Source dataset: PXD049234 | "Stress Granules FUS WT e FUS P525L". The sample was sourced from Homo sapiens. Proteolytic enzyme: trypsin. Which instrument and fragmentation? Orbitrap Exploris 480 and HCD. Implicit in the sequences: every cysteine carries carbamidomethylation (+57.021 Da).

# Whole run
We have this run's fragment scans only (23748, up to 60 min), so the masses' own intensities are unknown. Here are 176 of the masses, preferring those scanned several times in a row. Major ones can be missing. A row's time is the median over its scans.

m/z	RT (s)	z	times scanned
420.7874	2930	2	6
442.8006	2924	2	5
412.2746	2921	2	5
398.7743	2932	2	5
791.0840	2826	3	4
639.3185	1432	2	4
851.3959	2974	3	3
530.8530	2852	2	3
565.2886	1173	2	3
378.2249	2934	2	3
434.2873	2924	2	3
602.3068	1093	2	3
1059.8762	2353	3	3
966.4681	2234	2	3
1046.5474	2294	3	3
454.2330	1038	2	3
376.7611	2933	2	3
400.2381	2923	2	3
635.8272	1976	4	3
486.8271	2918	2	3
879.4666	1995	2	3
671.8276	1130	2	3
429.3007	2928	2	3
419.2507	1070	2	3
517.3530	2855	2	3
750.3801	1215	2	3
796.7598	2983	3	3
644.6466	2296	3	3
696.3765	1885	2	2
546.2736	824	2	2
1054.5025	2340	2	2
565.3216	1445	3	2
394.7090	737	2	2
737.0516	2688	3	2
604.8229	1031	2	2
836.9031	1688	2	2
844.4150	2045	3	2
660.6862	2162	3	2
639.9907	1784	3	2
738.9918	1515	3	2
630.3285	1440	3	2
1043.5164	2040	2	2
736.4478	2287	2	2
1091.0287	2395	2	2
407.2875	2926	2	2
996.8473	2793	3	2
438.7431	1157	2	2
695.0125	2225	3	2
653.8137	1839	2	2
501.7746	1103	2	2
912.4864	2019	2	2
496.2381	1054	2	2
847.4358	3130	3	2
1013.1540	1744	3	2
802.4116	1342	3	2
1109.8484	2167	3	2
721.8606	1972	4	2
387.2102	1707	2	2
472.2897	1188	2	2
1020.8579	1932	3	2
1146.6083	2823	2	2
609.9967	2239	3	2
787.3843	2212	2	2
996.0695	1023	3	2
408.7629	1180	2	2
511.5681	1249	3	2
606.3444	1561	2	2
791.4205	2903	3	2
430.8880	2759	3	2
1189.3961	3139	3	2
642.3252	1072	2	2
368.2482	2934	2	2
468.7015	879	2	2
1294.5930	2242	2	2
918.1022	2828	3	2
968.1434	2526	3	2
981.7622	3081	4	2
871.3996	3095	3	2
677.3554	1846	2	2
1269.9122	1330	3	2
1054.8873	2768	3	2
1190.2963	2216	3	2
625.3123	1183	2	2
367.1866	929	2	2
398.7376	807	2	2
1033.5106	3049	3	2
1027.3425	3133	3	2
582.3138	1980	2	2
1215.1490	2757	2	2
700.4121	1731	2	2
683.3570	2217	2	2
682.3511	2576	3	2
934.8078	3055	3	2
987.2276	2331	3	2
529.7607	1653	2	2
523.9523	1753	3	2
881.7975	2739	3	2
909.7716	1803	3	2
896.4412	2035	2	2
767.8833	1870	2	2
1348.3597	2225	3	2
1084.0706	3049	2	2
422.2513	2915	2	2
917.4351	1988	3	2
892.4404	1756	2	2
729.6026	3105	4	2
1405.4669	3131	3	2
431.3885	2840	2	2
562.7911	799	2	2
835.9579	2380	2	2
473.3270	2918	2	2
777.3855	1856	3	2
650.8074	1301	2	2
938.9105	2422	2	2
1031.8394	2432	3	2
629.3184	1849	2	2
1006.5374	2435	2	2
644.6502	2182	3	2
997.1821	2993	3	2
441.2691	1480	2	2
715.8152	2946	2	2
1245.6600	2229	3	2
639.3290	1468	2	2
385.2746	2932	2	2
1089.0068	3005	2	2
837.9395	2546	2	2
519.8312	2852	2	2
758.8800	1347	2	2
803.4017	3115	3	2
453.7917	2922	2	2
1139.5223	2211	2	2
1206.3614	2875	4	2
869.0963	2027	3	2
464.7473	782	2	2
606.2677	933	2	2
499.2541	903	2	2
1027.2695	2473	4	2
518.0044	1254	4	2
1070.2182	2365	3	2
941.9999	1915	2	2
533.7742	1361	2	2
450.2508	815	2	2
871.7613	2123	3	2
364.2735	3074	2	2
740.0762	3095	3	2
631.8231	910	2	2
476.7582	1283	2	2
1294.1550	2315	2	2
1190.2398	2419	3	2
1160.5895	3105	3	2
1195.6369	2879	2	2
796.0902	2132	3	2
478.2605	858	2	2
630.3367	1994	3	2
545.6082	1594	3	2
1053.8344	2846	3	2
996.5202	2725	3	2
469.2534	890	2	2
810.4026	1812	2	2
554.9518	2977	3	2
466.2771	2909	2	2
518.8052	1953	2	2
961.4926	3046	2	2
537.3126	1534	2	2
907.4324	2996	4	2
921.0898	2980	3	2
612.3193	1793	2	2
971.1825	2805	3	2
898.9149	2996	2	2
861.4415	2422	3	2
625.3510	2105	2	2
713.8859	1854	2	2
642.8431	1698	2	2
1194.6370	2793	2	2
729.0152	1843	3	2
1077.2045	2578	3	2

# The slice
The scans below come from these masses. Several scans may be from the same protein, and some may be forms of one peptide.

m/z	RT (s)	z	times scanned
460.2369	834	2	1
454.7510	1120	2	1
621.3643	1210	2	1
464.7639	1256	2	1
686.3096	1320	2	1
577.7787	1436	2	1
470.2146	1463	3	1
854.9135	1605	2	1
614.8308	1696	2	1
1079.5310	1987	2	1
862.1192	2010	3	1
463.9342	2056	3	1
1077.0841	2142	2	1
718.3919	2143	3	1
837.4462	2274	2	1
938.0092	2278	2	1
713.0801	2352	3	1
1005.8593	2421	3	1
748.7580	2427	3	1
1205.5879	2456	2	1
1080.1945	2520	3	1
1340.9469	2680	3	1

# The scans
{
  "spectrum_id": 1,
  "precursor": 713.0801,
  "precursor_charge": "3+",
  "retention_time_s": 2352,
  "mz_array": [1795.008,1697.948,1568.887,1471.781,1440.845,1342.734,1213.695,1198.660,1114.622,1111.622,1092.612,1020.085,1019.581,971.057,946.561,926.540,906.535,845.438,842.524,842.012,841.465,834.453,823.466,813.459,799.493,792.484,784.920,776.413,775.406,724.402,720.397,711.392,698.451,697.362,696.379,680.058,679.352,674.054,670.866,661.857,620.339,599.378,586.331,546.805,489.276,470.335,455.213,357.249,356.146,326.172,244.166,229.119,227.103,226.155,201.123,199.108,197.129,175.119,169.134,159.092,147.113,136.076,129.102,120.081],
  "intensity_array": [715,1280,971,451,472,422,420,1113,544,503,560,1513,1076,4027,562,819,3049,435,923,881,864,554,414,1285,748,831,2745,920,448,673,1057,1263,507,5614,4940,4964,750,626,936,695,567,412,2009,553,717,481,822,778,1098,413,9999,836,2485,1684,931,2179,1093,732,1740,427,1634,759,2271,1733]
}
Ions assigned: 147.11: y(1)+ +K | 244.17: y(2)+ +P | 357.25: y(3)+ +L | 470.34: y(4)+ +L | 599.38: y(5)+ +E | 698.45: y(6)+ +V | 799.49: y(7)+ +T | 946.56: y(8)+ +F | 792.48: y(14)++ | 842.01: y(15)++ +V | 906.54: y(16)++ +E | 971.06: y(17)++ +E | 1019.58: y(18)++ +P | 680.06: y(18)+++ | 197.13: b(2)+ +VP | 326.17: b(3)+ +E | 455.21: b(4)+ +E | 823.47: b(7)+ +VLR | 489.28: b(9)++ +PG | 720.40: b(13)++ | 834.45: b(15)++ +VE | 129.10: y(1)-H2O+ | 226.16: y(2)-H2O+ | 711.39: b(13)-H2O++ | 169.13: a(2)+ | 199.11: internal-PE-CO | 201.12: internal-TV | 227.10: internal-PE | 229.12: internal-EV | 356.15: internal-PEE | 724.40: internal-PEEVLR | 120.08: imm(F) | 1020.09: y(18)++ isotope
Assignment: VPEEVLRPGTLFTVELLPK
Confidence: secure
Alternative assignments: none in contention
Source protein: 3'-5' exoribonuclease HELZ2 (HELZ2, Q9BYK8)

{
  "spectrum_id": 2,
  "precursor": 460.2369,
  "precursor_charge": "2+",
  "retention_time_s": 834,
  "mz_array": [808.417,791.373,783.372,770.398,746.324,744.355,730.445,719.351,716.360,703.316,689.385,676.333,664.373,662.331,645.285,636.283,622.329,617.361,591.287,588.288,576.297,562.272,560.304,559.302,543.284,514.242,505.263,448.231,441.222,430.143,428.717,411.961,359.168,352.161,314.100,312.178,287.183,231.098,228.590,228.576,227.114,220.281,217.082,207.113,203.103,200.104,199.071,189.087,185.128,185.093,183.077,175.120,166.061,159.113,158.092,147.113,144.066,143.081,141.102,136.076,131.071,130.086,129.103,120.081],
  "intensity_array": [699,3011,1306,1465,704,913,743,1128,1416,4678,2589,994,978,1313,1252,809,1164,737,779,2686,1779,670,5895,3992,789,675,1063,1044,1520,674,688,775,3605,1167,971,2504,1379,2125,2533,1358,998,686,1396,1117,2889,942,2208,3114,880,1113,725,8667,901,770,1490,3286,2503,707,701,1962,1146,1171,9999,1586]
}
Ions assigned: 175.12: y(1)+ +R | 448.23: y(4)+ +AMA | 662.33: y(6)+ +DV | 791.37: y(7)+ +E | 543.28: b(5)+ | 158.09: y(1)-NH3+
Assignment: KEDVAMAR
Confidence: probable
Alternative assignments: none in contention
Source protein: RNA-binding protein MEX3B (MEX3B, Q6ZN04)

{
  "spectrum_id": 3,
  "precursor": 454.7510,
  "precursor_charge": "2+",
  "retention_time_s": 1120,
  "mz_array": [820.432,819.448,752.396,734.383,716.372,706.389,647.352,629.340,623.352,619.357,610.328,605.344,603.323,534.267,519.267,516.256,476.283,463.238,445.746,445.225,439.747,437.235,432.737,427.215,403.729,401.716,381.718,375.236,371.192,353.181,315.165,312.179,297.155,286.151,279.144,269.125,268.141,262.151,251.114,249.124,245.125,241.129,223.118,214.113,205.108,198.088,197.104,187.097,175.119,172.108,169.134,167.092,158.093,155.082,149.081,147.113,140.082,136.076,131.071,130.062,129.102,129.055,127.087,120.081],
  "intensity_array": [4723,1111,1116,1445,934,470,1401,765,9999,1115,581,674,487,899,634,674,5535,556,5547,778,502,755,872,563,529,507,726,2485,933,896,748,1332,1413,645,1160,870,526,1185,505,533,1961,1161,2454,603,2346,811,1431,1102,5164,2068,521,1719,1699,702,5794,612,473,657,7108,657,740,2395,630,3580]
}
Ions assigned: 175.12: y(1)+ +R | 262.15: y(2)+ +S | 534.27: y(5)+ +QSG | 375.24: b(3)+ +KFV | 647.35: b(6)+ +QSG | 734.38: b(7)+ +S | 158.09: y(1)-NH3+ | 245.13: y(2)-NH3+ | 516.26: y(5)-H2O+ | 629.34: b(6)-H2O+ | 716.37: b(7)-H2O+ | 619.36: a(6)+ | 706.39: a(7)+ | 445.75: precursor-H2O++ | 297.16: internal-VQS-H2O | 315.17: internal-VQS | 120.08: imm(F)
Assignment: KFVQSGSR
Confidence: uncertain
Alternative assignments: RVYDISR [outside chance]
Source protein: Multifunctional procollagen lysine hydroxylase and glycosyltransferase LH3 (PLOD3, O60568), if the peptide is right

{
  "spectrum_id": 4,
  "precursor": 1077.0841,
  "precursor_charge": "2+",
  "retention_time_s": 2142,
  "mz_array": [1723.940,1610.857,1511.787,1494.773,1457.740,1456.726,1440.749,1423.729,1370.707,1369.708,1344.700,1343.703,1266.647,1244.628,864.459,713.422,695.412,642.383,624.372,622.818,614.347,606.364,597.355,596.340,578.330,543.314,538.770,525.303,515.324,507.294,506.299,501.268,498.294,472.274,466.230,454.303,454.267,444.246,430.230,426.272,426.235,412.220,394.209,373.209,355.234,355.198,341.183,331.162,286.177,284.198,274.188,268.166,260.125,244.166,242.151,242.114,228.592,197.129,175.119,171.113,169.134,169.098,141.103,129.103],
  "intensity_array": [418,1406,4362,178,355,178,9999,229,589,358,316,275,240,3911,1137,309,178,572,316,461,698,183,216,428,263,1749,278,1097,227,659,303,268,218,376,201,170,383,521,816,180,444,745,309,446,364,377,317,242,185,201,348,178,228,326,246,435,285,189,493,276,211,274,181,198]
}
Ions assigned: 175.12: y(1)+ +R | 274.19: y(2)+ +V | 864.46: y(7)+ | 1244.63: y(11)+ | 622.82: y(11)++ | 1343.70: y(12)+ +V | 1440.75: y(13)+ +P | 1511.79: y(14)+ +A | 1610.86: y(15)+ +V | 1723.94: y(16)+ +L | 171.11: b(2)+ +AV | 430.23: b(5)+ +STA | 543.31: b(6)+ +L | 642.38: b(7)+ +V | 713.42: b(8)+ +A | 1423.73: y(13)-NH3+ | 1494.77: y(14)-NH3+ | 341.18: b(4)-H2O+ | 412.22: b(5)-H2O+ | 525.30: b(6)-H2O+ | 624.37: b(7)-H2O+ | 695.41: b(8)-H2O+ | 515.32: a(6)+ | 141.10: internal-AP-CO | 169.10: internal-AP | 169.13: internal-PV-CO | 197.13: internal-PV | 242.11: internal-STA-H2O | 260.13: internal-STA | 268.17: internal-VAP | 284.20: internal-ALV | 286.18: internal-TAL | 355.23: internal-ALVA | 373.21: internal-STAL | 1344.70: y(12)+ isotope
Assignment: AVSTALVAPVPAPDNTVFEVR
Confidence: secure
Alternative assignments: none in contention
Source protein: 3'-5' exoribonuclease HELZ2 (HELZ2, Q9BYK8)

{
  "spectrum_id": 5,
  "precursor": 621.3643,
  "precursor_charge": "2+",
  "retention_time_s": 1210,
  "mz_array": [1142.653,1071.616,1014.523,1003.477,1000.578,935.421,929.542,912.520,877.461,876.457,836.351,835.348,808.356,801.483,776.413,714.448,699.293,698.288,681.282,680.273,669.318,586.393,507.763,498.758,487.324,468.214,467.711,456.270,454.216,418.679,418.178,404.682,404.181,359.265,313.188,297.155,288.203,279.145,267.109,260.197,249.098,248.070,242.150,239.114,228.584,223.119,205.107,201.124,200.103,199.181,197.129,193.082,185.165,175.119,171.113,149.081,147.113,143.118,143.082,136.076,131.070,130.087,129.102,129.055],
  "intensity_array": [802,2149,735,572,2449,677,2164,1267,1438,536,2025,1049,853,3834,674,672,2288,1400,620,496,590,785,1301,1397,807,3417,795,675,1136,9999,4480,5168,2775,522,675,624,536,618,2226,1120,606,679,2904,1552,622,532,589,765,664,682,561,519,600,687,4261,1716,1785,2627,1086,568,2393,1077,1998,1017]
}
Ions assigned: 147.11: y(1)+ +K | 260.20: y(2)+ +L | 359.27: y(3)+ +V | 487.32: y(4)+ +Q | 586.39: y(5)+ +V | 714.45: y(6)+ +Q | 801.48: y(7)+ +S | 929.54: y(8)+ +Q | 1000.58: y(9)+ +A | 1071.62: y(10)+ +A | 1142.65: y(11)+ +A | 171.11: b(2)+ +VA | 242.15: b(3)+ +A | 313.19: b(4)+ +A | 129.10: y(1)-H2O+ | 130.09: y(1)-NH3+ | 912.52: y(8)-NH3+ | 456.27: y(8)-H2O++ | 143.12: a(2)+
Assignment: VAAAQSQVQVLK
Confidence: secure
Alternative assignments: none in contention
Source protein: Kinesin-like protein KIF7 (KIF7, Q2M1P5)

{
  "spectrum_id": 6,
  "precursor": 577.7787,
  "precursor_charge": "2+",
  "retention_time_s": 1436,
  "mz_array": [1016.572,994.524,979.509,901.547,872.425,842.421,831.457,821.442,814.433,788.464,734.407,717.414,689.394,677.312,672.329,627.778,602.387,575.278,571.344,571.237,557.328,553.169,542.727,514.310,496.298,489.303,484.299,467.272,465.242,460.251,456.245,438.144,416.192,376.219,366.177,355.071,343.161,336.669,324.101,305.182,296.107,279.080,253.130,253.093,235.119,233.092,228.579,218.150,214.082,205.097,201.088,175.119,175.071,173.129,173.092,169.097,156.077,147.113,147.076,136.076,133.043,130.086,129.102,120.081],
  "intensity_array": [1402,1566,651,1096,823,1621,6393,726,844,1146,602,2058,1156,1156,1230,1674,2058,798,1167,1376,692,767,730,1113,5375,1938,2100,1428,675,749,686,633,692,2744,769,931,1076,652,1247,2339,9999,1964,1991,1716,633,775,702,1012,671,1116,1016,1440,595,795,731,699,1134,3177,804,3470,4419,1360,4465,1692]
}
Ions assigned: 147.11: y(1)+ +K | 218.15: y(2)+ +A | 305.18: y(3)+ +S | 376.22: y(4)+ +A | 489.30: y(5)+ +L | 602.39: y(6)+ +L | 717.41: y(7)+ +D | 831.46: y(8)+ +N | 994.52: y(9)+ +Y | 324.10: b(2)+ +CY | 438.14: b(3)+ +N | 553.17: b(4)+ +D | 129.10: y(1)-H2O+ | 130.09: y(1)-NH3+ | 814.43: y(8)-NH3+ | 133.04: a(1)+ | 296.11: a(2)+ | 343.16: internal-NDL | 456.25: internal-NDLL | 136.08: imm(Y)
Assignment: CYNDLLASAK
Confidence: secure
Alternative assignments: none in contention
Source protein: Centrosomal protein of 55 kDa (CEP55, Q53EZ4)

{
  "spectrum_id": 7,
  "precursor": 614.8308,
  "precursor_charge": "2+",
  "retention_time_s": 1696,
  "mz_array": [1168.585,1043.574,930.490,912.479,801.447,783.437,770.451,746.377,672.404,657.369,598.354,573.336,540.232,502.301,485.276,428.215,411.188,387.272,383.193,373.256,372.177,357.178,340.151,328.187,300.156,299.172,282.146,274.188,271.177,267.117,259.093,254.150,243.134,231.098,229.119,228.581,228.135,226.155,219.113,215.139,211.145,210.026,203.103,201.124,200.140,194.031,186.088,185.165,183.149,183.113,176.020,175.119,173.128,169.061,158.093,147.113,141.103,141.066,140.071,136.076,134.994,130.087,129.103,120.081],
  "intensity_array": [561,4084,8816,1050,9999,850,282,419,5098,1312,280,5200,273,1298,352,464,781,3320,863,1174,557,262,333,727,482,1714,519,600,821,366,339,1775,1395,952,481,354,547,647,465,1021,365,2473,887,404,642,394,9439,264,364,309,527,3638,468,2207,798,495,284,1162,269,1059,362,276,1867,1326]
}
Ions assigned: 175.12: y(1)+ +R | 274.19: y(2)+ +V | 373.26: y(3)+ +V | 502.30: y(4)+ +E | 573.34: y(5)+ +A | 672.40: y(6)+ +V | 801.45: y(7)+ +E | 930.49: y(8)+ +E | 1043.57: y(9)+ +L | 186.09: b(2)+ +AN | 299.17: b(3)+ +L | 428.22: b(4)+ +E | 485.28: y(4)-NH3+ | 783.44: y(7)-H2O+ | 912.48: y(8)-H2O+ | 169.06: b(2)-NH3+ | 282.15: b(3)-NH3+ | 411.19: b(4)-NH3+ | 540.23: b(5)-NH3+ | 158.09: a(2)+ | 271.18: a(3)+ | 200.14: internal-NL-CO | 201.12: internal-EV-CO | 215.14: internal-LE-CO | 228.14: internal-NL | 229.12: internal-EV | 231.10: internal-EE-CO | 243.13: internal-LE | 259.09: internal-EE | 300.16: internal-EVA | 328.19: internal-EVV | 357.18: internal-NLE | 372.18: internal-LEE
Assignment: ANLEEVAEVVR
Confidence: secure
Alternative assignments: none in contention
Source protein: 3'-5' exoribonuclease HELZ2 (HELZ2, Q9BYK8)

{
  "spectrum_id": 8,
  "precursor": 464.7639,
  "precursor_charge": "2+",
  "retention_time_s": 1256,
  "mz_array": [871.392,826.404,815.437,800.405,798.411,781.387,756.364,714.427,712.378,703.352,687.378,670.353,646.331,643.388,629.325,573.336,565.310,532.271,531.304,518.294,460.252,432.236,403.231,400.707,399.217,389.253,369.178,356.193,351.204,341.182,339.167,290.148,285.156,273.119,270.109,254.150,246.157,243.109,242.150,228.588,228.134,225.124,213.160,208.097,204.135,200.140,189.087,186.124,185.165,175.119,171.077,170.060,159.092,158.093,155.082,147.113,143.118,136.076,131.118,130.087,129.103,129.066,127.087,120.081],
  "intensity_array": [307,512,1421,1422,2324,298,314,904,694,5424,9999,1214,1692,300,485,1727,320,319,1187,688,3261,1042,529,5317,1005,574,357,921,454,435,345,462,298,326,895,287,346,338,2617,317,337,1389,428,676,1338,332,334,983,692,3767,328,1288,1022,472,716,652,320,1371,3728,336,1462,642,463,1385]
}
Ions assigned: 175.12: y(1)+ +R | 290.15: y(2)+ +D | 403.23: y(3)+ +L | 460.25: y(4)+ +G | 573.34: y(5)+ +L | 687.38: y(6)+ +N | 815.44: y(7)+ +Q | 242.15: b(2)+ +LQ | 356.19: b(3)+ +N | 158.09: y(1)-NH3+ | 273.12: y(2)-NH3+ | 670.35: y(6)-NH3+ | 798.41: y(7)-NH3+ | 399.22: y(7)-H2O++ | 225.12: b(2)-NH3+ | 339.17: b(3)-NH3+ | 200.14: internal-NL-CO | 228.13: internal-NL | 243.11: internal-QN | 285.16: internal-NLG
Assignment: LQNLGLDR
Confidence: secure
Alternative assignments: none in contention
Source protein: 3'-5' exoribonuclease HELZ2 (HELZ2, Q9BYK8)

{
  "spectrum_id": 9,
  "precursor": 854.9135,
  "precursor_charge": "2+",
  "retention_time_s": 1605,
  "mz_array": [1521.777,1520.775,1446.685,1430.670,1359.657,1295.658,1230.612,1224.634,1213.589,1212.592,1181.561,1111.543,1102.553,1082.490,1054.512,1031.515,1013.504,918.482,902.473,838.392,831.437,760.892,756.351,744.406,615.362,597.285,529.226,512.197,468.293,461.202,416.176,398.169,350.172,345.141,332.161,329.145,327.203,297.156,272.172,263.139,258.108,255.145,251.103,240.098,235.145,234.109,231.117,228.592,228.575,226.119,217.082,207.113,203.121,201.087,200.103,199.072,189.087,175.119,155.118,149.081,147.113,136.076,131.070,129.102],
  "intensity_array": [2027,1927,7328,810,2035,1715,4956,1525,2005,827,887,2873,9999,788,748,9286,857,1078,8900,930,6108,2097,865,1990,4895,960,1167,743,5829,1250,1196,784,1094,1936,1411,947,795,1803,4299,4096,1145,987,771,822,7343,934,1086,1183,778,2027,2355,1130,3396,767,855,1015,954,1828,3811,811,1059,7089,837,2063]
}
Ions assigned: 175.12: y(1)+ +R | 272.17: y(2)+ +P | 468.29: y(4)+ +PV | 615.36: y(5)+ +F | 744.41: y(6)+ +E | 831.44: y(7)+ +S | 902.47: y(8)+ +A | 1031.52: y(9)+ +E | 1102.55: y(10)+ +A | 1230.61: y(11)+ +Q | 1359.66: y(12)+ +E | 1446.69: y(13)+ +S | 263.14: b(2)+ +VY | 350.17: b(3)+ +S | 255.15: y(2)-NH3+ | 1013.50: y(9)-H2O+ | 1212.59: y(11)-H2O+ | 1213.59: y(11)-NH3+ | 332.16: b(3)-H2O+ | 461.20: b(4)-H2O+ | 235.15: a(2)+ | 189.09: internal-SE-CO | 199.07: internal-SE-H2O | 200.10: internal-QA | 201.09: internal-AE | 217.08: internal-SE | 240.10: internal-EQ-H2O | 251.10: internal-YS | 258.11: internal-EQ | 329.15: internal-EQA | 345.14: internal-SEQ | 416.18: internal-SEQA | 136.08: imm(Y)
Assignment: VYSEQAEASEFPVPR
Confidence: secure
Alternative assignments: none in contention
Source protein: 3'-5' exoribonuclease HELZ2 (HELZ2, Q9BYK8)

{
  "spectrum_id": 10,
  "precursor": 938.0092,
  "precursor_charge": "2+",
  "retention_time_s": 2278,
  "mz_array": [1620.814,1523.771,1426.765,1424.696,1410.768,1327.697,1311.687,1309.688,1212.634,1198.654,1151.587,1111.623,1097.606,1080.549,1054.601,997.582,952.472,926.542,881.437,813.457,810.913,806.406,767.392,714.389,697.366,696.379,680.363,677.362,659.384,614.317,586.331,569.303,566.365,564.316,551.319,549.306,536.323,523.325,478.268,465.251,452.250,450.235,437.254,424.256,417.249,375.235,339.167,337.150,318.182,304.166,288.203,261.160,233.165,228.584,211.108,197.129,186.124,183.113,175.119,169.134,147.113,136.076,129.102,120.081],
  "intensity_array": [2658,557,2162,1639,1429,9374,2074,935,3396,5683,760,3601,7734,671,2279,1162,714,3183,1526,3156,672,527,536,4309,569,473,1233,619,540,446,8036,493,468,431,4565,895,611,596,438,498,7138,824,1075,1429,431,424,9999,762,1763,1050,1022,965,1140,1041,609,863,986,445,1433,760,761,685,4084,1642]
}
Ions assigned: 175.12: y(1)+ +R | 375.24: y(3)+ +VT | 659.38: y(6)+ +NVA | 1097.61: y(10)+ | 549.31: y(10)++ | 1212.63: y(11)+ +D | 1410.77: y(13)+ +VV | 261.16: b(2)+ +FL | 318.18: b(3)+ +G | 465.25: b(4)+ +F | 564.32: b(5)+ +V | 233.17: a(2)+ | 437.25: a(4)+ | 536.32: a(5)+ | 304.17: internal-GFV | 417.25: internal-LGFV | 120.08: imm(F)
Assignment: FLGFVVDPNQVNVAVTR
Confidence: secure
Alternative assignments: none in contention
Source protein: 3'-5' exoribonuclease HELZ2 (HELZ2, Q9BYK8)

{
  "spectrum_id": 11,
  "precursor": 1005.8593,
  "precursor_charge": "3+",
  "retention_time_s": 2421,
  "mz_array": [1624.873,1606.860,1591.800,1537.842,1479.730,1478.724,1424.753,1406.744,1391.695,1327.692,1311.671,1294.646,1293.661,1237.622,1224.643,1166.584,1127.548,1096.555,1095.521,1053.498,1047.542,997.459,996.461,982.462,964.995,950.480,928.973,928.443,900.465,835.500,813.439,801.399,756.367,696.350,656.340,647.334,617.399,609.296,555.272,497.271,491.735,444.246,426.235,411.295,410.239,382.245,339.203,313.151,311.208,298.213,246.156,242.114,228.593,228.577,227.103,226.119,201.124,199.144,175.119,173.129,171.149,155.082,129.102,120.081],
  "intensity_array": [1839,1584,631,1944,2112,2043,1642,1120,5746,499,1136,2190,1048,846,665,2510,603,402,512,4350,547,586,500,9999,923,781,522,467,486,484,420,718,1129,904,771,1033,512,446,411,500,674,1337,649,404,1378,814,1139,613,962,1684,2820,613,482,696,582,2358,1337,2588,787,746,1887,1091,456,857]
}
Ions assigned: 175.12: y(1)+ +R | 246.16: y(2)+ +A | 609.30: y(5)+ +FTD | 756.37: y(6)+ +F | 982.46: y(8)+ +PE | 491.74: y(8)++ | 1053.50: y(9)+ +A | 1166.58: y(10)+ +L | 1237.62: y(11)+ +A | 1294.65: y(12)+ +G | 1391.70: y(13)+ +P | 696.35: y(13)++ | 1478.72: y(14)+ +S | 1591.80: y(15)+ +L | 199.14: b(2)+ +VV | 298.21: b(3)+ +V | 411.30: b(4)+ +L | 835.50: b(8)+ | 1224.64: b(11)+ +TCQ | 1311.67: b(12)+ +S | 656.34: b(12)++ | 1424.75: b(13)+ +L | 1537.84: b(14)+ +L | 1624.87: b(15)+ +S | 1293.66: b(12)-H2O+ | 647.33: b(12)-H2O++ | 1406.74: b(13)-H2O+ | 1606.86: b(15)-H2O+ | 171.15: a(2)+ | 155.08: internal-PG | 226.12: internal-PGA | 227.10: internal-PE | 242.11: internal-SPG | 313.15: internal-SPGA | 339.20: internal-PGAL | 410.24: internal-PGALA | 120.08: imm(F) | 1479.73: y(14)+ isotope
Assignment: VVVLSTVHTCQSLLSPGALAPEFFTDAR
Confidence: secure
Alternative assignments: none in contention
Source protein: 3'-5' exoribonuclease HELZ2 (HELZ2, Q9BYK8)
Looks chimeric with: SLEPLPSSGPDFGGLGEEAEFVEVEPEAK, 3+, precursor 1006.15. Ions: 201.12: b(2)+ | 444.25: y(4)+ | 801.40: y(7)+ | 900.47: y(8)+ | 1047.54: y(9)+

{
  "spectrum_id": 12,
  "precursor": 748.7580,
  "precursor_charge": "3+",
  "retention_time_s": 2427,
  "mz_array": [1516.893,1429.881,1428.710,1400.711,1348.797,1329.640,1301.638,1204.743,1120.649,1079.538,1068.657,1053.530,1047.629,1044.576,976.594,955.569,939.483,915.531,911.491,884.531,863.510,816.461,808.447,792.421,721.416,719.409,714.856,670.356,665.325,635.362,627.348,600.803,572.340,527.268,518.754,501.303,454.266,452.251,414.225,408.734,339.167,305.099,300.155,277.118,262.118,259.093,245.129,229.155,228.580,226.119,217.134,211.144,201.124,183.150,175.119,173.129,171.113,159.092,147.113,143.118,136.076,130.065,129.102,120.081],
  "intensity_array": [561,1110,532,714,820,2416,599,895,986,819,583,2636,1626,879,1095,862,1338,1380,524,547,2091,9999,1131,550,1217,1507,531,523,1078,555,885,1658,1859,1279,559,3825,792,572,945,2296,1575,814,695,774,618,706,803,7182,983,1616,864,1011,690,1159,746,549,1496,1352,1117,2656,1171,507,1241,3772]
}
Ions assigned: 229.16: y(2)+ +PL | 454.27: y(4)+ +PQ | 863.51: y(8)+ | 976.59: y(9)+ +L | 1047.63: y(10)+ +A | 1348.80: y(13)+ +TSI | 171.11: b(2)+ +GL | 300.16: b(3)+ +E | 211.14: y(2)-H2O+ | 143.12: a(2)+
Assignment: GLEEASPLVTSIALGRPVPQPL
Confidence: probable
Alternative assignments: none in contention
Source protein: 3'-5' exoribonuclease HELZ2 (HELZ2, Q9BYK8)

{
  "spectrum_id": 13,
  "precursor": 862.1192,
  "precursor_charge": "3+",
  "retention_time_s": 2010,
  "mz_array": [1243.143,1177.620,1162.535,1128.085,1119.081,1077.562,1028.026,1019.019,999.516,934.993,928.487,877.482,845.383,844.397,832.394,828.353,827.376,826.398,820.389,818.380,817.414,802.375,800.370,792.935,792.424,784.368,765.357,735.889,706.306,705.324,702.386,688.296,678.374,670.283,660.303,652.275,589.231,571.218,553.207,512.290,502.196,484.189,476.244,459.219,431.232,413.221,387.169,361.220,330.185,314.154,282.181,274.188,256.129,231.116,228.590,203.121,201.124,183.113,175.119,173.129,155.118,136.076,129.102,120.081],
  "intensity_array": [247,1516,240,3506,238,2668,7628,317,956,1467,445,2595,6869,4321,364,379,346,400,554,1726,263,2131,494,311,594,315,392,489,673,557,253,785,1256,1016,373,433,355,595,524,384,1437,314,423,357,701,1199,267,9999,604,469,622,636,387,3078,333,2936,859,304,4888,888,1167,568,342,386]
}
Ions assigned: 175.12: y(1)+ +R | 702.39: y(6)+ | 928.49: y(8)+ +PE | 678.37: y(12)++ | 735.89: y(13)++ +D | 792.42: y(14)++ +L | 877.48: y(16)++ +GL | 934.99: y(17)++ +D | 999.52: y(18)++ +E | 1028.03: y(19)++ +G | 1077.56: y(20)++ +V | 1128.09: y(21)++ +T | 1177.62: y(22)++ +V | 1243.14: y(23)++ +M | 231.12: b(2)+ +VM | 330.19: b(3)+ +V | 431.23: b(4)+ +T | 1019.02: y(19)-H2O++ | 1119.08: y(21)-H2O++ | 413.22: b(4)-H2O+ | 512.29: b(5)-H2O+ | 203.12: a(2)+ | 173.13: internal-VT-CO | 183.11: internal-VT-H2O | 201.12: internal-VT
Assignment: VMVTVGEDGLLDTVARPESLQQAR
Confidence: secure
Alternative assignments: none in contention
Source protein: 3'-5' exoribonuclease HELZ2 (HELZ2, Q9BYK8)

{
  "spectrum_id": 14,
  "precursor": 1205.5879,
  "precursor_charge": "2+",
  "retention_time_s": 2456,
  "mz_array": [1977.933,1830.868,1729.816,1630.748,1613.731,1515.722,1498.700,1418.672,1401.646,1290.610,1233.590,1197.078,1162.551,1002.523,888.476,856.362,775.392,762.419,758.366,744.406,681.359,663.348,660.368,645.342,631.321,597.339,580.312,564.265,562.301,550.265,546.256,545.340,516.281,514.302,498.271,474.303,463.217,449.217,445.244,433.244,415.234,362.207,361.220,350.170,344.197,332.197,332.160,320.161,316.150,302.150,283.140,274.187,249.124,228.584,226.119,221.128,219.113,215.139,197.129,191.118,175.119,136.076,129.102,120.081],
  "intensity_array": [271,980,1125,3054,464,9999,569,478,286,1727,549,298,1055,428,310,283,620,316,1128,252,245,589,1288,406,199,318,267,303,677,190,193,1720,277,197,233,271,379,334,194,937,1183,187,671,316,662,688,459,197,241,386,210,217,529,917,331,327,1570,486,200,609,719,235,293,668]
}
Ions assigned: 175.12: y(1)+ +R | 274.19: y(2)+ +V | 361.22: y(3)+ +S | 474.30: y(4)+ +L | 545.34: y(5)+ +A | 660.37: y(6)+ +D | 775.39: y(7)+ +D | 888.48: y(8)+ +L | 1002.52: y(9)+ +N | 1162.55: y(10)+ +C | 1233.59: y(11)+ +A | 1290.61: y(12)+ +G | 1418.67: y(13)+ +Q | 1515.72: y(14)+ +P | 758.37: y(14)++ | 1630.75: y(15)+ +D | 1729.82: y(16)+ +V | 1830.87: y(17)+ +T | 1977.93: y(18)+ +F | 219.11: b(2)+ +AF | 332.20: b(3)+ +L | 433.24: b(4)+ +T | 580.31: b(5)+ +F | 681.36: b(6)+ +T | 344.20: y(3)-NH3+ | 1401.65: y(13)-NH3+ | 1498.70: y(14)-NH3+ | 1613.73: y(15)-NH3+ | 415.23: b(4)-H2O+ | 562.30: b(5)-H2O+ | 663.35: b(6)-H2O+ | 762.42: b(7)-H2O+ | 191.12: a(2)+ | 1197.08: precursor-NH3++ | 197.13: internal-LT-H2O | 215.14: internal-LT | 221.13: internal-TF-CO | 226.12: internal-PQ | 249.12: internal-TF | 283.14: internal-PQG | 316.15: internal-TVD | 332.16: internal-TFT-H2O | 350.17: internal-TFT | 362.21: internal-FLT | 463.22: internal-FTVD | 120.08: imm(F)
Assignment: AFLTFTVDPQGACNLDDALSVR
Confidence: secure
Alternative assignments: none in contention
Source protein: 3'-5' exoribonuclease HELZ2 (HELZ2, Q9BYK8)

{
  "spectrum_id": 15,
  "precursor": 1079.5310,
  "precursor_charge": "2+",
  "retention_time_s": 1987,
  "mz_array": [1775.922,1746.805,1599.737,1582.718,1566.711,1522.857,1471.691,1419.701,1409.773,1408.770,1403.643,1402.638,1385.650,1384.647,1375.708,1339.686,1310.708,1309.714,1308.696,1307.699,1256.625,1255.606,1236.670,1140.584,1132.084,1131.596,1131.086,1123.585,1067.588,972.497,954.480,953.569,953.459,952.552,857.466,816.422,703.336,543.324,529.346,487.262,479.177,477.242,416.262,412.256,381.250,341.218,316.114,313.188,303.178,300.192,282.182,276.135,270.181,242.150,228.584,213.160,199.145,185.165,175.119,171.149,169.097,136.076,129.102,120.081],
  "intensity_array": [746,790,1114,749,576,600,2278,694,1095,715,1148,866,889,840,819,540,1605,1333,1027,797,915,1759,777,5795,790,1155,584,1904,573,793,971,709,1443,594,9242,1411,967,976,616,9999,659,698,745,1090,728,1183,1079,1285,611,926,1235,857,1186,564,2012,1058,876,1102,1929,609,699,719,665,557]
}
Ions assigned: 175.12: y(1)+ +R | 303.18: y(2)+ +Q | 416.26: y(3)+ +L | 529.35: y(4)+ +L | 857.47: y(7)+ +PCA | 972.50: y(8)+ +D | 1140.58: y(10)+ +PA | 1255.61: y(11)+ +D | 1384.65: y(12)+ +E | 1471.69: y(13)+ +S | 1599.74: y(14)+ +Q | 1746.81: y(15)+ +F | 199.15: b(2)+ +VV | 270.18: b(3)+ +A | 341.22: b(4)+ +A | 412.26: b(5)+ +A | 954.48: y(8)-H2O+ | 1582.72: y(14)-NH3+ | 171.15: a(2)+ | 169.10: internal-PA | 242.15: internal-LQ | 276.14: internal-FQ | 313.19: internal-VAAA | 120.08: imm(F) | 1385.65: y(12)+ isotope
Assignment: VVAAAFQSEDPADPCALLQR
Confidence: secure
Alternative assignments: none in contention
Source protein: ATP-dependent RNA helicase DDX51 (DDX51, Q8N8A6)

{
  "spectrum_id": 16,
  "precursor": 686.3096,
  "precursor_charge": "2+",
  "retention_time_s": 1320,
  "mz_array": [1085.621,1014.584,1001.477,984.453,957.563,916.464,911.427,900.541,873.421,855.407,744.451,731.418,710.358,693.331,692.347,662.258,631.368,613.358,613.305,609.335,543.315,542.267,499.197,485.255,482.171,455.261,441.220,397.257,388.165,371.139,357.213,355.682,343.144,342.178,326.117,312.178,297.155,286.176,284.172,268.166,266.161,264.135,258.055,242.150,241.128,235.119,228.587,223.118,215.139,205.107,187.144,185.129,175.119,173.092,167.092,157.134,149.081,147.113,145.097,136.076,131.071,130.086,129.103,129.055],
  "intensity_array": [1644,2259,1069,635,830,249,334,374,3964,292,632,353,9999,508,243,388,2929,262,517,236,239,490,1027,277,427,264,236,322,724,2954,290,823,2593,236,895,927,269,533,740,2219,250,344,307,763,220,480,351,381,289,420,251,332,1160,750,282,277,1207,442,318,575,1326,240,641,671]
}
Ions assigned: 175.12: y(1)+ +R | 312.18: y(2)+ +H | 441.22: y(3)+ +E | 542.27: y(4)+ +T | 613.31: y(5)+ +A | 710.36: y(6)+ +P | 355.68: y(6)++ | 873.42: y(7)+ +Y | 1001.48: y(8)+ +Q | 258.06: b(2)+ +CN[-17.0265] | 371.14: b(3)+ +I | 499.20: b(4)+ +Q | 662.26: b(5)+ +Y | 692.35: y(6)-H2O+ | 693.33: y(6)-NH3+ | 855.41: y(7)-H2O+ | 984.45: y(8)-NH3+ | 482.17: b(4)-NH3+ | 343.14: a(3)+ | 145.10: internal-AT-CO | 173.09: internal-AT | 242.15: internal-IQ | 136.08: imm(Y)
Assignment: CN[-17.0265]IQYPATEHR
Confidence: favoured
Alternative assignments: none in contention
Source protein: Centrosomal protein of 55 kDa (CEP55, Q53EZ4), if the peptide is right

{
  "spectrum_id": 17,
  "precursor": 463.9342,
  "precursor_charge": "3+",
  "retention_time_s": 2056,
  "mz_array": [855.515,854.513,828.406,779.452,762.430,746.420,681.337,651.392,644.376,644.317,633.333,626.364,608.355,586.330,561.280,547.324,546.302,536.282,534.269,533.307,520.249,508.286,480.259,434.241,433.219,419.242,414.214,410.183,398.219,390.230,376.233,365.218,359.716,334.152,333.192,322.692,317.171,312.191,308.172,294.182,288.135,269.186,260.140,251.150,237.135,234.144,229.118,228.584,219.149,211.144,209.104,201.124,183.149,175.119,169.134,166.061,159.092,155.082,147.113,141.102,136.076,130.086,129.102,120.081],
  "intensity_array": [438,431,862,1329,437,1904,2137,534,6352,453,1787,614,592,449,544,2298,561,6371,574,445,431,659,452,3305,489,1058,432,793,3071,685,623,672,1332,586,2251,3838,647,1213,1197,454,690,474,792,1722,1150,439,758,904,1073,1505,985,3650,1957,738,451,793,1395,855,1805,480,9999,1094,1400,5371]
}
Ions assigned: 147.11: y(1)+ +K | 333.19: y(2)+ +W | 434.24: y(3)+ +T | 547.32: y(4)+ +L | 644.38: y(5)+ +P | 322.69: y(5)++ | 854.51: y(7)+ +PL | 229.12: b(2)+ +DL | 536.28: b(5)+ +VHA | 633.33: b(6)+ +P | 317.17: b(6)++ | 746.42: b(7)+ +L | 129.10: y(1)-H2O+ | 130.09: y(1)-NH3+ | 626.36: y(5)-H2O+ | 201.12: a(2)+ | 508.29: a(5)+ | 183.15: internal-PL-CO | 209.10: internal-HA | 211.14: internal-PL | 237.14: internal-VH | 260.14: internal-TW-CO | 288.14: internal-TW | 294.18: internal-PLT-H2O | 308.17: internal-VHA | 312.19: internal-PLT | 419.24: internal-HAPL | 159.09: imm(W) | 855.52: y(7)+ isotope
Assignment: DLVHAPLPLTWK
Confidence: secure
Alternative assignments: none in contention
Source protein: Kinesin-like protein KIF7 (KIF7, Q2M1P5)

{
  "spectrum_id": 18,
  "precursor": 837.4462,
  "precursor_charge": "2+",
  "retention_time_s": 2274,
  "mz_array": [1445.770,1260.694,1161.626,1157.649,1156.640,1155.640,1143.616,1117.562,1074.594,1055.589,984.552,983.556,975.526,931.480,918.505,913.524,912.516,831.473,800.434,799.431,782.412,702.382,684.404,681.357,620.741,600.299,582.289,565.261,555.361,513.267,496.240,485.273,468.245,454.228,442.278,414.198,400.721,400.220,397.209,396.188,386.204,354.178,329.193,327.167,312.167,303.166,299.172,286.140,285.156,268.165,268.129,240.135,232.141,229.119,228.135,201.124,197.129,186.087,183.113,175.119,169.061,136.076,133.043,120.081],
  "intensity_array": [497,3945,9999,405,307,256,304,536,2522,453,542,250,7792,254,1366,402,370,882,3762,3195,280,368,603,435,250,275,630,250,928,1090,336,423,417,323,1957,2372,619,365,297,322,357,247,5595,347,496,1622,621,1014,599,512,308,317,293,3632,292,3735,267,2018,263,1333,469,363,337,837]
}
Ions assigned: 175.12: y(1)+ +R | 232.14: y(2)+ +G | 329.19: y(3)+ +P | 442.28: y(4)+ +L | 555.36: y(5)+ +I | 684.40: y(6)+ +E | 831.47: y(7)+ +F | 918.51: y(8)+ +S | 975.53: y(9)+ +G | 1074.59: y(10)+ +V | 1161.63: y(11)+ +S | 1260.69: y(12)+ +V | 1445.77: y(14)+ +GQ | 229.12: b(2)+ +DL | 286.14: b(3)+ +G | 414.20: b(4)+ +Q | 513.27: b(5)+ +V | 600.30: b(6)+ +S | 312.17: y(3)-NH3+ | 1143.62: y(11)-H2O+ | 268.13: b(3)-H2O+ | 396.19: b(4)-H2O+ | 496.24: b(5)-NH3+ | 582.29: b(6)-H2O+ | 681.36: b(7)-H2O+ | 201.12: a(2)+ | 386.20: a(4)+ | 485.27: a(5)+ | 228.14: internal-QV | 268.17: internal-LPG | 285.16: internal-GQV | 299.17: internal-LGQ | 120.08: imm(F)
Assignment: DLGQVSVGSFEILPGR
Confidence: secure
Alternative assignments: none in contention
Source protein: 3'-5' exoribonuclease HELZ2 (HELZ2, Q9BYK8)
Looks chimeric with: ANCSDNEFTQALTAAIPPESLTR, 3+, precursor 836.07. Ions: 186.09: b(2)+ | 702.38: y(6)+ | 799.43: y(7)+ | 912.52: y(8)+ | 983.56: y(9)+ | 1155.64: y(11)+

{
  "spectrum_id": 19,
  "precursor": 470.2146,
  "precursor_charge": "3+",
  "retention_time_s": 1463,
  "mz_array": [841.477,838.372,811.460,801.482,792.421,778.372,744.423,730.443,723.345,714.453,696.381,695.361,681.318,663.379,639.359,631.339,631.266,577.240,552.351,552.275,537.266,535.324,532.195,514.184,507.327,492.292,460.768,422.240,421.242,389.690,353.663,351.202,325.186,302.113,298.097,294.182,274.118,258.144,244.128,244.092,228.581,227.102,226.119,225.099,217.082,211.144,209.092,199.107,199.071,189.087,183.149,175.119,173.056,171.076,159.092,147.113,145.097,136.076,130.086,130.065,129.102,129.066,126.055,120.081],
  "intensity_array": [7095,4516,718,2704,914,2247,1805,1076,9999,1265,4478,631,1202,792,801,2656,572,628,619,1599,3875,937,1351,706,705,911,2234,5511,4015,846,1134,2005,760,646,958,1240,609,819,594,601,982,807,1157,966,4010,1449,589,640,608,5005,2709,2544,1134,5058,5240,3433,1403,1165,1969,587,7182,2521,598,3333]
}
Ions assigned: 175.12: y(1)+ +R | 226.12: y(3)++ +FE | 552.28: y(4)+ +T | 681.32: y(5)+ +E | 778.37: y(6)+ +P | 389.69: y(6)++ | 298.10: b(2)+ +HC | 532.20: b(4)+ +SF | 631.27: b(5)+ +V | 514.18: b(4)-H2O+ | 120.08: imm(F)
Assignment: HCSFVPETFER
Confidence: probable
Alternative assignments: none in contention
Source protein: 3'-5' exoribonuclease HELZ2 (HELZ2, Q9BYK8)

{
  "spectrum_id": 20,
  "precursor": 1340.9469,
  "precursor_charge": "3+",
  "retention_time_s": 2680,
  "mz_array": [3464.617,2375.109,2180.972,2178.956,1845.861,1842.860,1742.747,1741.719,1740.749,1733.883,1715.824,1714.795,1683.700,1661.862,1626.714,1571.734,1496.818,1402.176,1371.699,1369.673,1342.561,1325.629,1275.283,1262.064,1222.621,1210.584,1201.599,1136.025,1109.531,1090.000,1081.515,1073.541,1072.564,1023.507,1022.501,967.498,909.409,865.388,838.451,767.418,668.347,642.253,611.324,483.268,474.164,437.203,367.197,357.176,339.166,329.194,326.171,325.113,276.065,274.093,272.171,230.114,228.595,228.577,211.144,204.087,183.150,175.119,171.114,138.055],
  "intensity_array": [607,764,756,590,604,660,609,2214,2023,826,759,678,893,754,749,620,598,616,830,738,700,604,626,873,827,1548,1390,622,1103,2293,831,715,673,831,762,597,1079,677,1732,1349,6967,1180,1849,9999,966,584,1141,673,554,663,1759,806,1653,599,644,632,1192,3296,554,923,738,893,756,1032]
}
Ions assigned: 175.12: y(1)+ +R | 272.17: y(2)+ +P | 329.19: y(3)+ +G | 483.27: y(5)+ +PG | 611.32: y(6)+ +Q | 668.35: y(7)+ +G | 767.42: y(8)+ +V | 838.45: y(9)+ +A | 967.50: y(10)+ +E | 1210.58: y(12)+ +EN | 1325.63: y(13)+ +D | 1626.71: y(16)+ +GDE | 1683.70: y(17)+ +G | 1740.75: y(18)+ +G | 2178.96: y(22)+ | 1090.00: y(22)++ | 276.07: b(2)+ +DC | 474.16: b(4)+ +PT | 642.25: b(6)+ +PA | 909.41: b(9)+ +PGL | 1022.50: b(10)+ +L | 1109.53: b(11)+ +S | 1222.62: b(12)+ +L | 1842.86: b(17)+ | 326.17: y(7)-NH3++ | 171.11: internal-GL | 183.15: internal-PL-CO | 211.14: internal-PL | 357.18: internal-EAVG | 367.20: internal-PTPA | 1023.51: b(10)+ isotope
Assignment: DCPTPAPGLLSLSCMLEPLDLGGGDEDENEAVGQPGGPR
Confidence: secure
Alternative assignments: none in contention
Source protein: Superkiller complex protein 2 (SKIC2, Q15477)

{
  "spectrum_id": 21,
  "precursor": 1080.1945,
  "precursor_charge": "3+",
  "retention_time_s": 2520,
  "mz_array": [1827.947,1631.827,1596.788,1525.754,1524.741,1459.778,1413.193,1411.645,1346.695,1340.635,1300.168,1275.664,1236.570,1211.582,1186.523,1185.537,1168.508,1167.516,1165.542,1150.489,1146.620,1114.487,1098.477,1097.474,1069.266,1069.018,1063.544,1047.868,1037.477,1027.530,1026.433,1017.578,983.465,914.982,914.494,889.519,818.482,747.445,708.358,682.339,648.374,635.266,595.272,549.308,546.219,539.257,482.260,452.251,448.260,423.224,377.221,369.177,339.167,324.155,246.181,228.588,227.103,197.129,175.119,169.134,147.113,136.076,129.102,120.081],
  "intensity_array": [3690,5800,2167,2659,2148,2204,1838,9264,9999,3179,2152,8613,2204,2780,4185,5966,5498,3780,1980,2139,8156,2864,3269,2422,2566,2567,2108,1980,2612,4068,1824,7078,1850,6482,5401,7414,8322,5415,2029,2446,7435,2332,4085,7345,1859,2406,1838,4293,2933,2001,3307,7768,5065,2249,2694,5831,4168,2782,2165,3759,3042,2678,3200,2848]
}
Ions assigned: 147.11: y(1)+ +K | 246.18: y(2)+ +V | 377.22: y(3)+ +M | 448.26: y(4)+ +A | 549.31: y(5)+ +T | 648.37: y(6)+ +V | 747.45: y(7)+ +V | 818.48: y(8)+ +A | 889.52: y(9)+ +A | 1017.58: y(10)+ +Q | 1146.62: y(11)+ +E | 1275.66: y(12)+ +E | 1346.70: y(13)+ +A | 1459.78: y(14)+ +L | 1631.83: y(16)+ +GD | 1827.95: y(18)+ +PV | 1027.53: y(20)++ +PE | 1114.49: b(12)+ | 1185.54: b(13)+ +A | 1411.65: b(15)+ +PE | 129.10: y(1)-H2O+ | 539.26: b(7)-H2O+ | 1026.43: b(11)-NH3+ | 1097.47: b(12)-NH3+ | 1167.52: b(13)-H2O+ | 1168.51: b(13)-NH3+ | 169.13: internal-PV-CO | 197.13: internal-PV | 227.10: internal-PE | 324.16: internal-PEP | 369.18: internal-EAAP | 423.22: internal-PEPV | 482.26: internal-PVGDL | 595.27: internal-PEPVGD | 1098.48: b(12)-NH3+ isotope
Assignment: GTQAGAAGNWEAAPEPVGDLAEEQAAVVTAMVK
Confidence: secure
Alternative assignments: none in contention
Source protein: 3'-5' exoribonuclease HELZ2 (HELZ2, Q9BYK8)
Looks chimeric with: TAFDEAIAELDTLNEESYK, 2+, precursor 1080.01. Ions: 635.27: b(6)+ | 983.47: y(8)+ | 1211.58: y(10)+ | 1524.74: y(13)+

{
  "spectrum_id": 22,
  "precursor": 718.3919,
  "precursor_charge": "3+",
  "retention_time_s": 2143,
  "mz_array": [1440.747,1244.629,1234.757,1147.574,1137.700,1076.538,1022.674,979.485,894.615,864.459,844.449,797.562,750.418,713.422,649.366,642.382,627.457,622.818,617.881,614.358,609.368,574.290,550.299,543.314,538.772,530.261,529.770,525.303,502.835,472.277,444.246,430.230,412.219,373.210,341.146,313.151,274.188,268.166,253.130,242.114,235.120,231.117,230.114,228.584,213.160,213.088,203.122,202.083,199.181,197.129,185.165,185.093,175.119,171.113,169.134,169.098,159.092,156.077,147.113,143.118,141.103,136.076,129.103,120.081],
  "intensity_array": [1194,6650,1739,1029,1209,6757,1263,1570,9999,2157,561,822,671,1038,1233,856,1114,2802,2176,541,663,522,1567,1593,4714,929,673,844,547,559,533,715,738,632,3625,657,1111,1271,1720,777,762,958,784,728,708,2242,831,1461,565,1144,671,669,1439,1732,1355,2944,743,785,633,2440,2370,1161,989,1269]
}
The same neutral mass as scan 4, in a different charge state and at about the same time. The peaks in common include that scan's b(7)+, b(8)+, y(1)+, y(2)+, y(7)+, y(11)+, y(11)++ and y(13)+.
Ions assigned: 175.12: y(1)+ +R | 274.19: y(2)+ +V | 550.30: y(4)+ +FE | 649.37: y(5)+ +V | 750.42: y(6)+ +T | 864.46: y(7)+ +N | 979.49: y(8)+ +D | 1076.54: y(9)+ +P | 538.77: y(9)++ | 1147.57: y(10)+ +A | 574.29: y(10)++ | 1244.63: y(11)+ +P | 622.82: y(11)++ | 1440.75: y(13)+ +PV | 171.11: b(2)+ +AV | 430.23: b(5)+ +STA | 543.31: b(6)+ +L | 642.38: b(7)+ +V | 713.42: b(8)+ +A | 529.77: y(9)-H2O++ | 530.26: y(9)-NH3++ | 412.22: b(5)-H2O+ | 525.30: b(6)-H2O+ | 143.12: a(2)+ | 141.10: internal-AP-CO | 169.10: internal-AP | 169.13: internal-PV-CO | 185.09: internal-PD-CO | 185.17: internal-LV-CO | 197.13: internal-PV | 213.09: internal-PD | 213.16: internal-LV | 268.17: internal-VAP | 373.21: internal-STAL | 120.08: imm(F)
Assignment: AVSTALVAPVPAPDNTVFEVR
Confidence: secure
Alternative assignments: none in contention
Source protein: 3'-5' exoribonuclease HELZ2 (HELZ2, Q9BYK8)

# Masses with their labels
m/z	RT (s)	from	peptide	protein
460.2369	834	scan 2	KEDVAMAR	MEX3B
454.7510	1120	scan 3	KFVQSGSR (only a guess)	PLOD3, if the peptide is right
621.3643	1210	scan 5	VAAAQSQVQVLK	KIF7
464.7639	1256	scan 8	LQNLGLDR	HELZ2
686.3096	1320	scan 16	CN[-17.0265]IQYPATEHR (uncertain)	CEP55, if the peptide is right
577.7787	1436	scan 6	CYNDLLASAK	CEP55
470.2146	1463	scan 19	HCSFVPETFER	HELZ2
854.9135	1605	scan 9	VYSEQAEASEFPVPR	HELZ2
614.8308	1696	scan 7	ANLEEVAEVVR	HELZ2
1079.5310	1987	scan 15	VVAAAFQSEDPADPCALLQR	DDX51
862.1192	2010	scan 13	VMVTVGEDGLLDTVARPESLQQAR	HELZ2
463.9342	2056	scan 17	DLVHAPLPLTWK	KIF7
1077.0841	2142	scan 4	AVSTALVAPVPAPDNTVFEVR	HELZ2
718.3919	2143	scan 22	AVSTALVAPVPAPDNTVFEVR	HELZ2
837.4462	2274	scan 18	DLGQVSVGSFEILPGR	HELZ2
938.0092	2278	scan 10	FLGFVVDPNQVNVAVTR	HELZ2
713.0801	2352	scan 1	VPEEVLRPGTLFTVELLPK	HELZ2
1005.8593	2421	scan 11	VVVLSTVHTCQSLLSPGALAPEFFTDAR	HELZ2
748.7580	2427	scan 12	GLEEASPLVTSIALGRPVPQPL	HELZ2
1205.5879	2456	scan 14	AFLTFTVDPQGACNLDDALSVR	HELZ2
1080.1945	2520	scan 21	GTQAGAAGNWEAAPEPVGDLAEEQAAVVTAMVK	HELZ2
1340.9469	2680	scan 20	DCPTPAPGLLSLSCMLEPLDLGGGDEDENEAVGQPGGPR	SKIC2

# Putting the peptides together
- Scans 1, 4, 7, 8, 9, 10, 11, 12, 13, 14, 18, 19, 21 and 22: 13 peptides of 3'-5' exoribonuclease HELZ2 (HELZ2, Q9BYK8). These scans cover residues 661-681, 1097-1112, 1116-1143, 1212-1244, 1332-1355, 1378-1388, 1586-1607, 2325-2343, 2356-2377, 2491-2505, 2648-2655, 2739-2749 and 2831-2847 of its 2896 residues.
- Scans 5 and 17: 2 peptides of Kinesin-like protein KIF7 (KIF7, Q2M1P5). These scans cover residues 790-801 and 1267-1278 of its 1343 residues.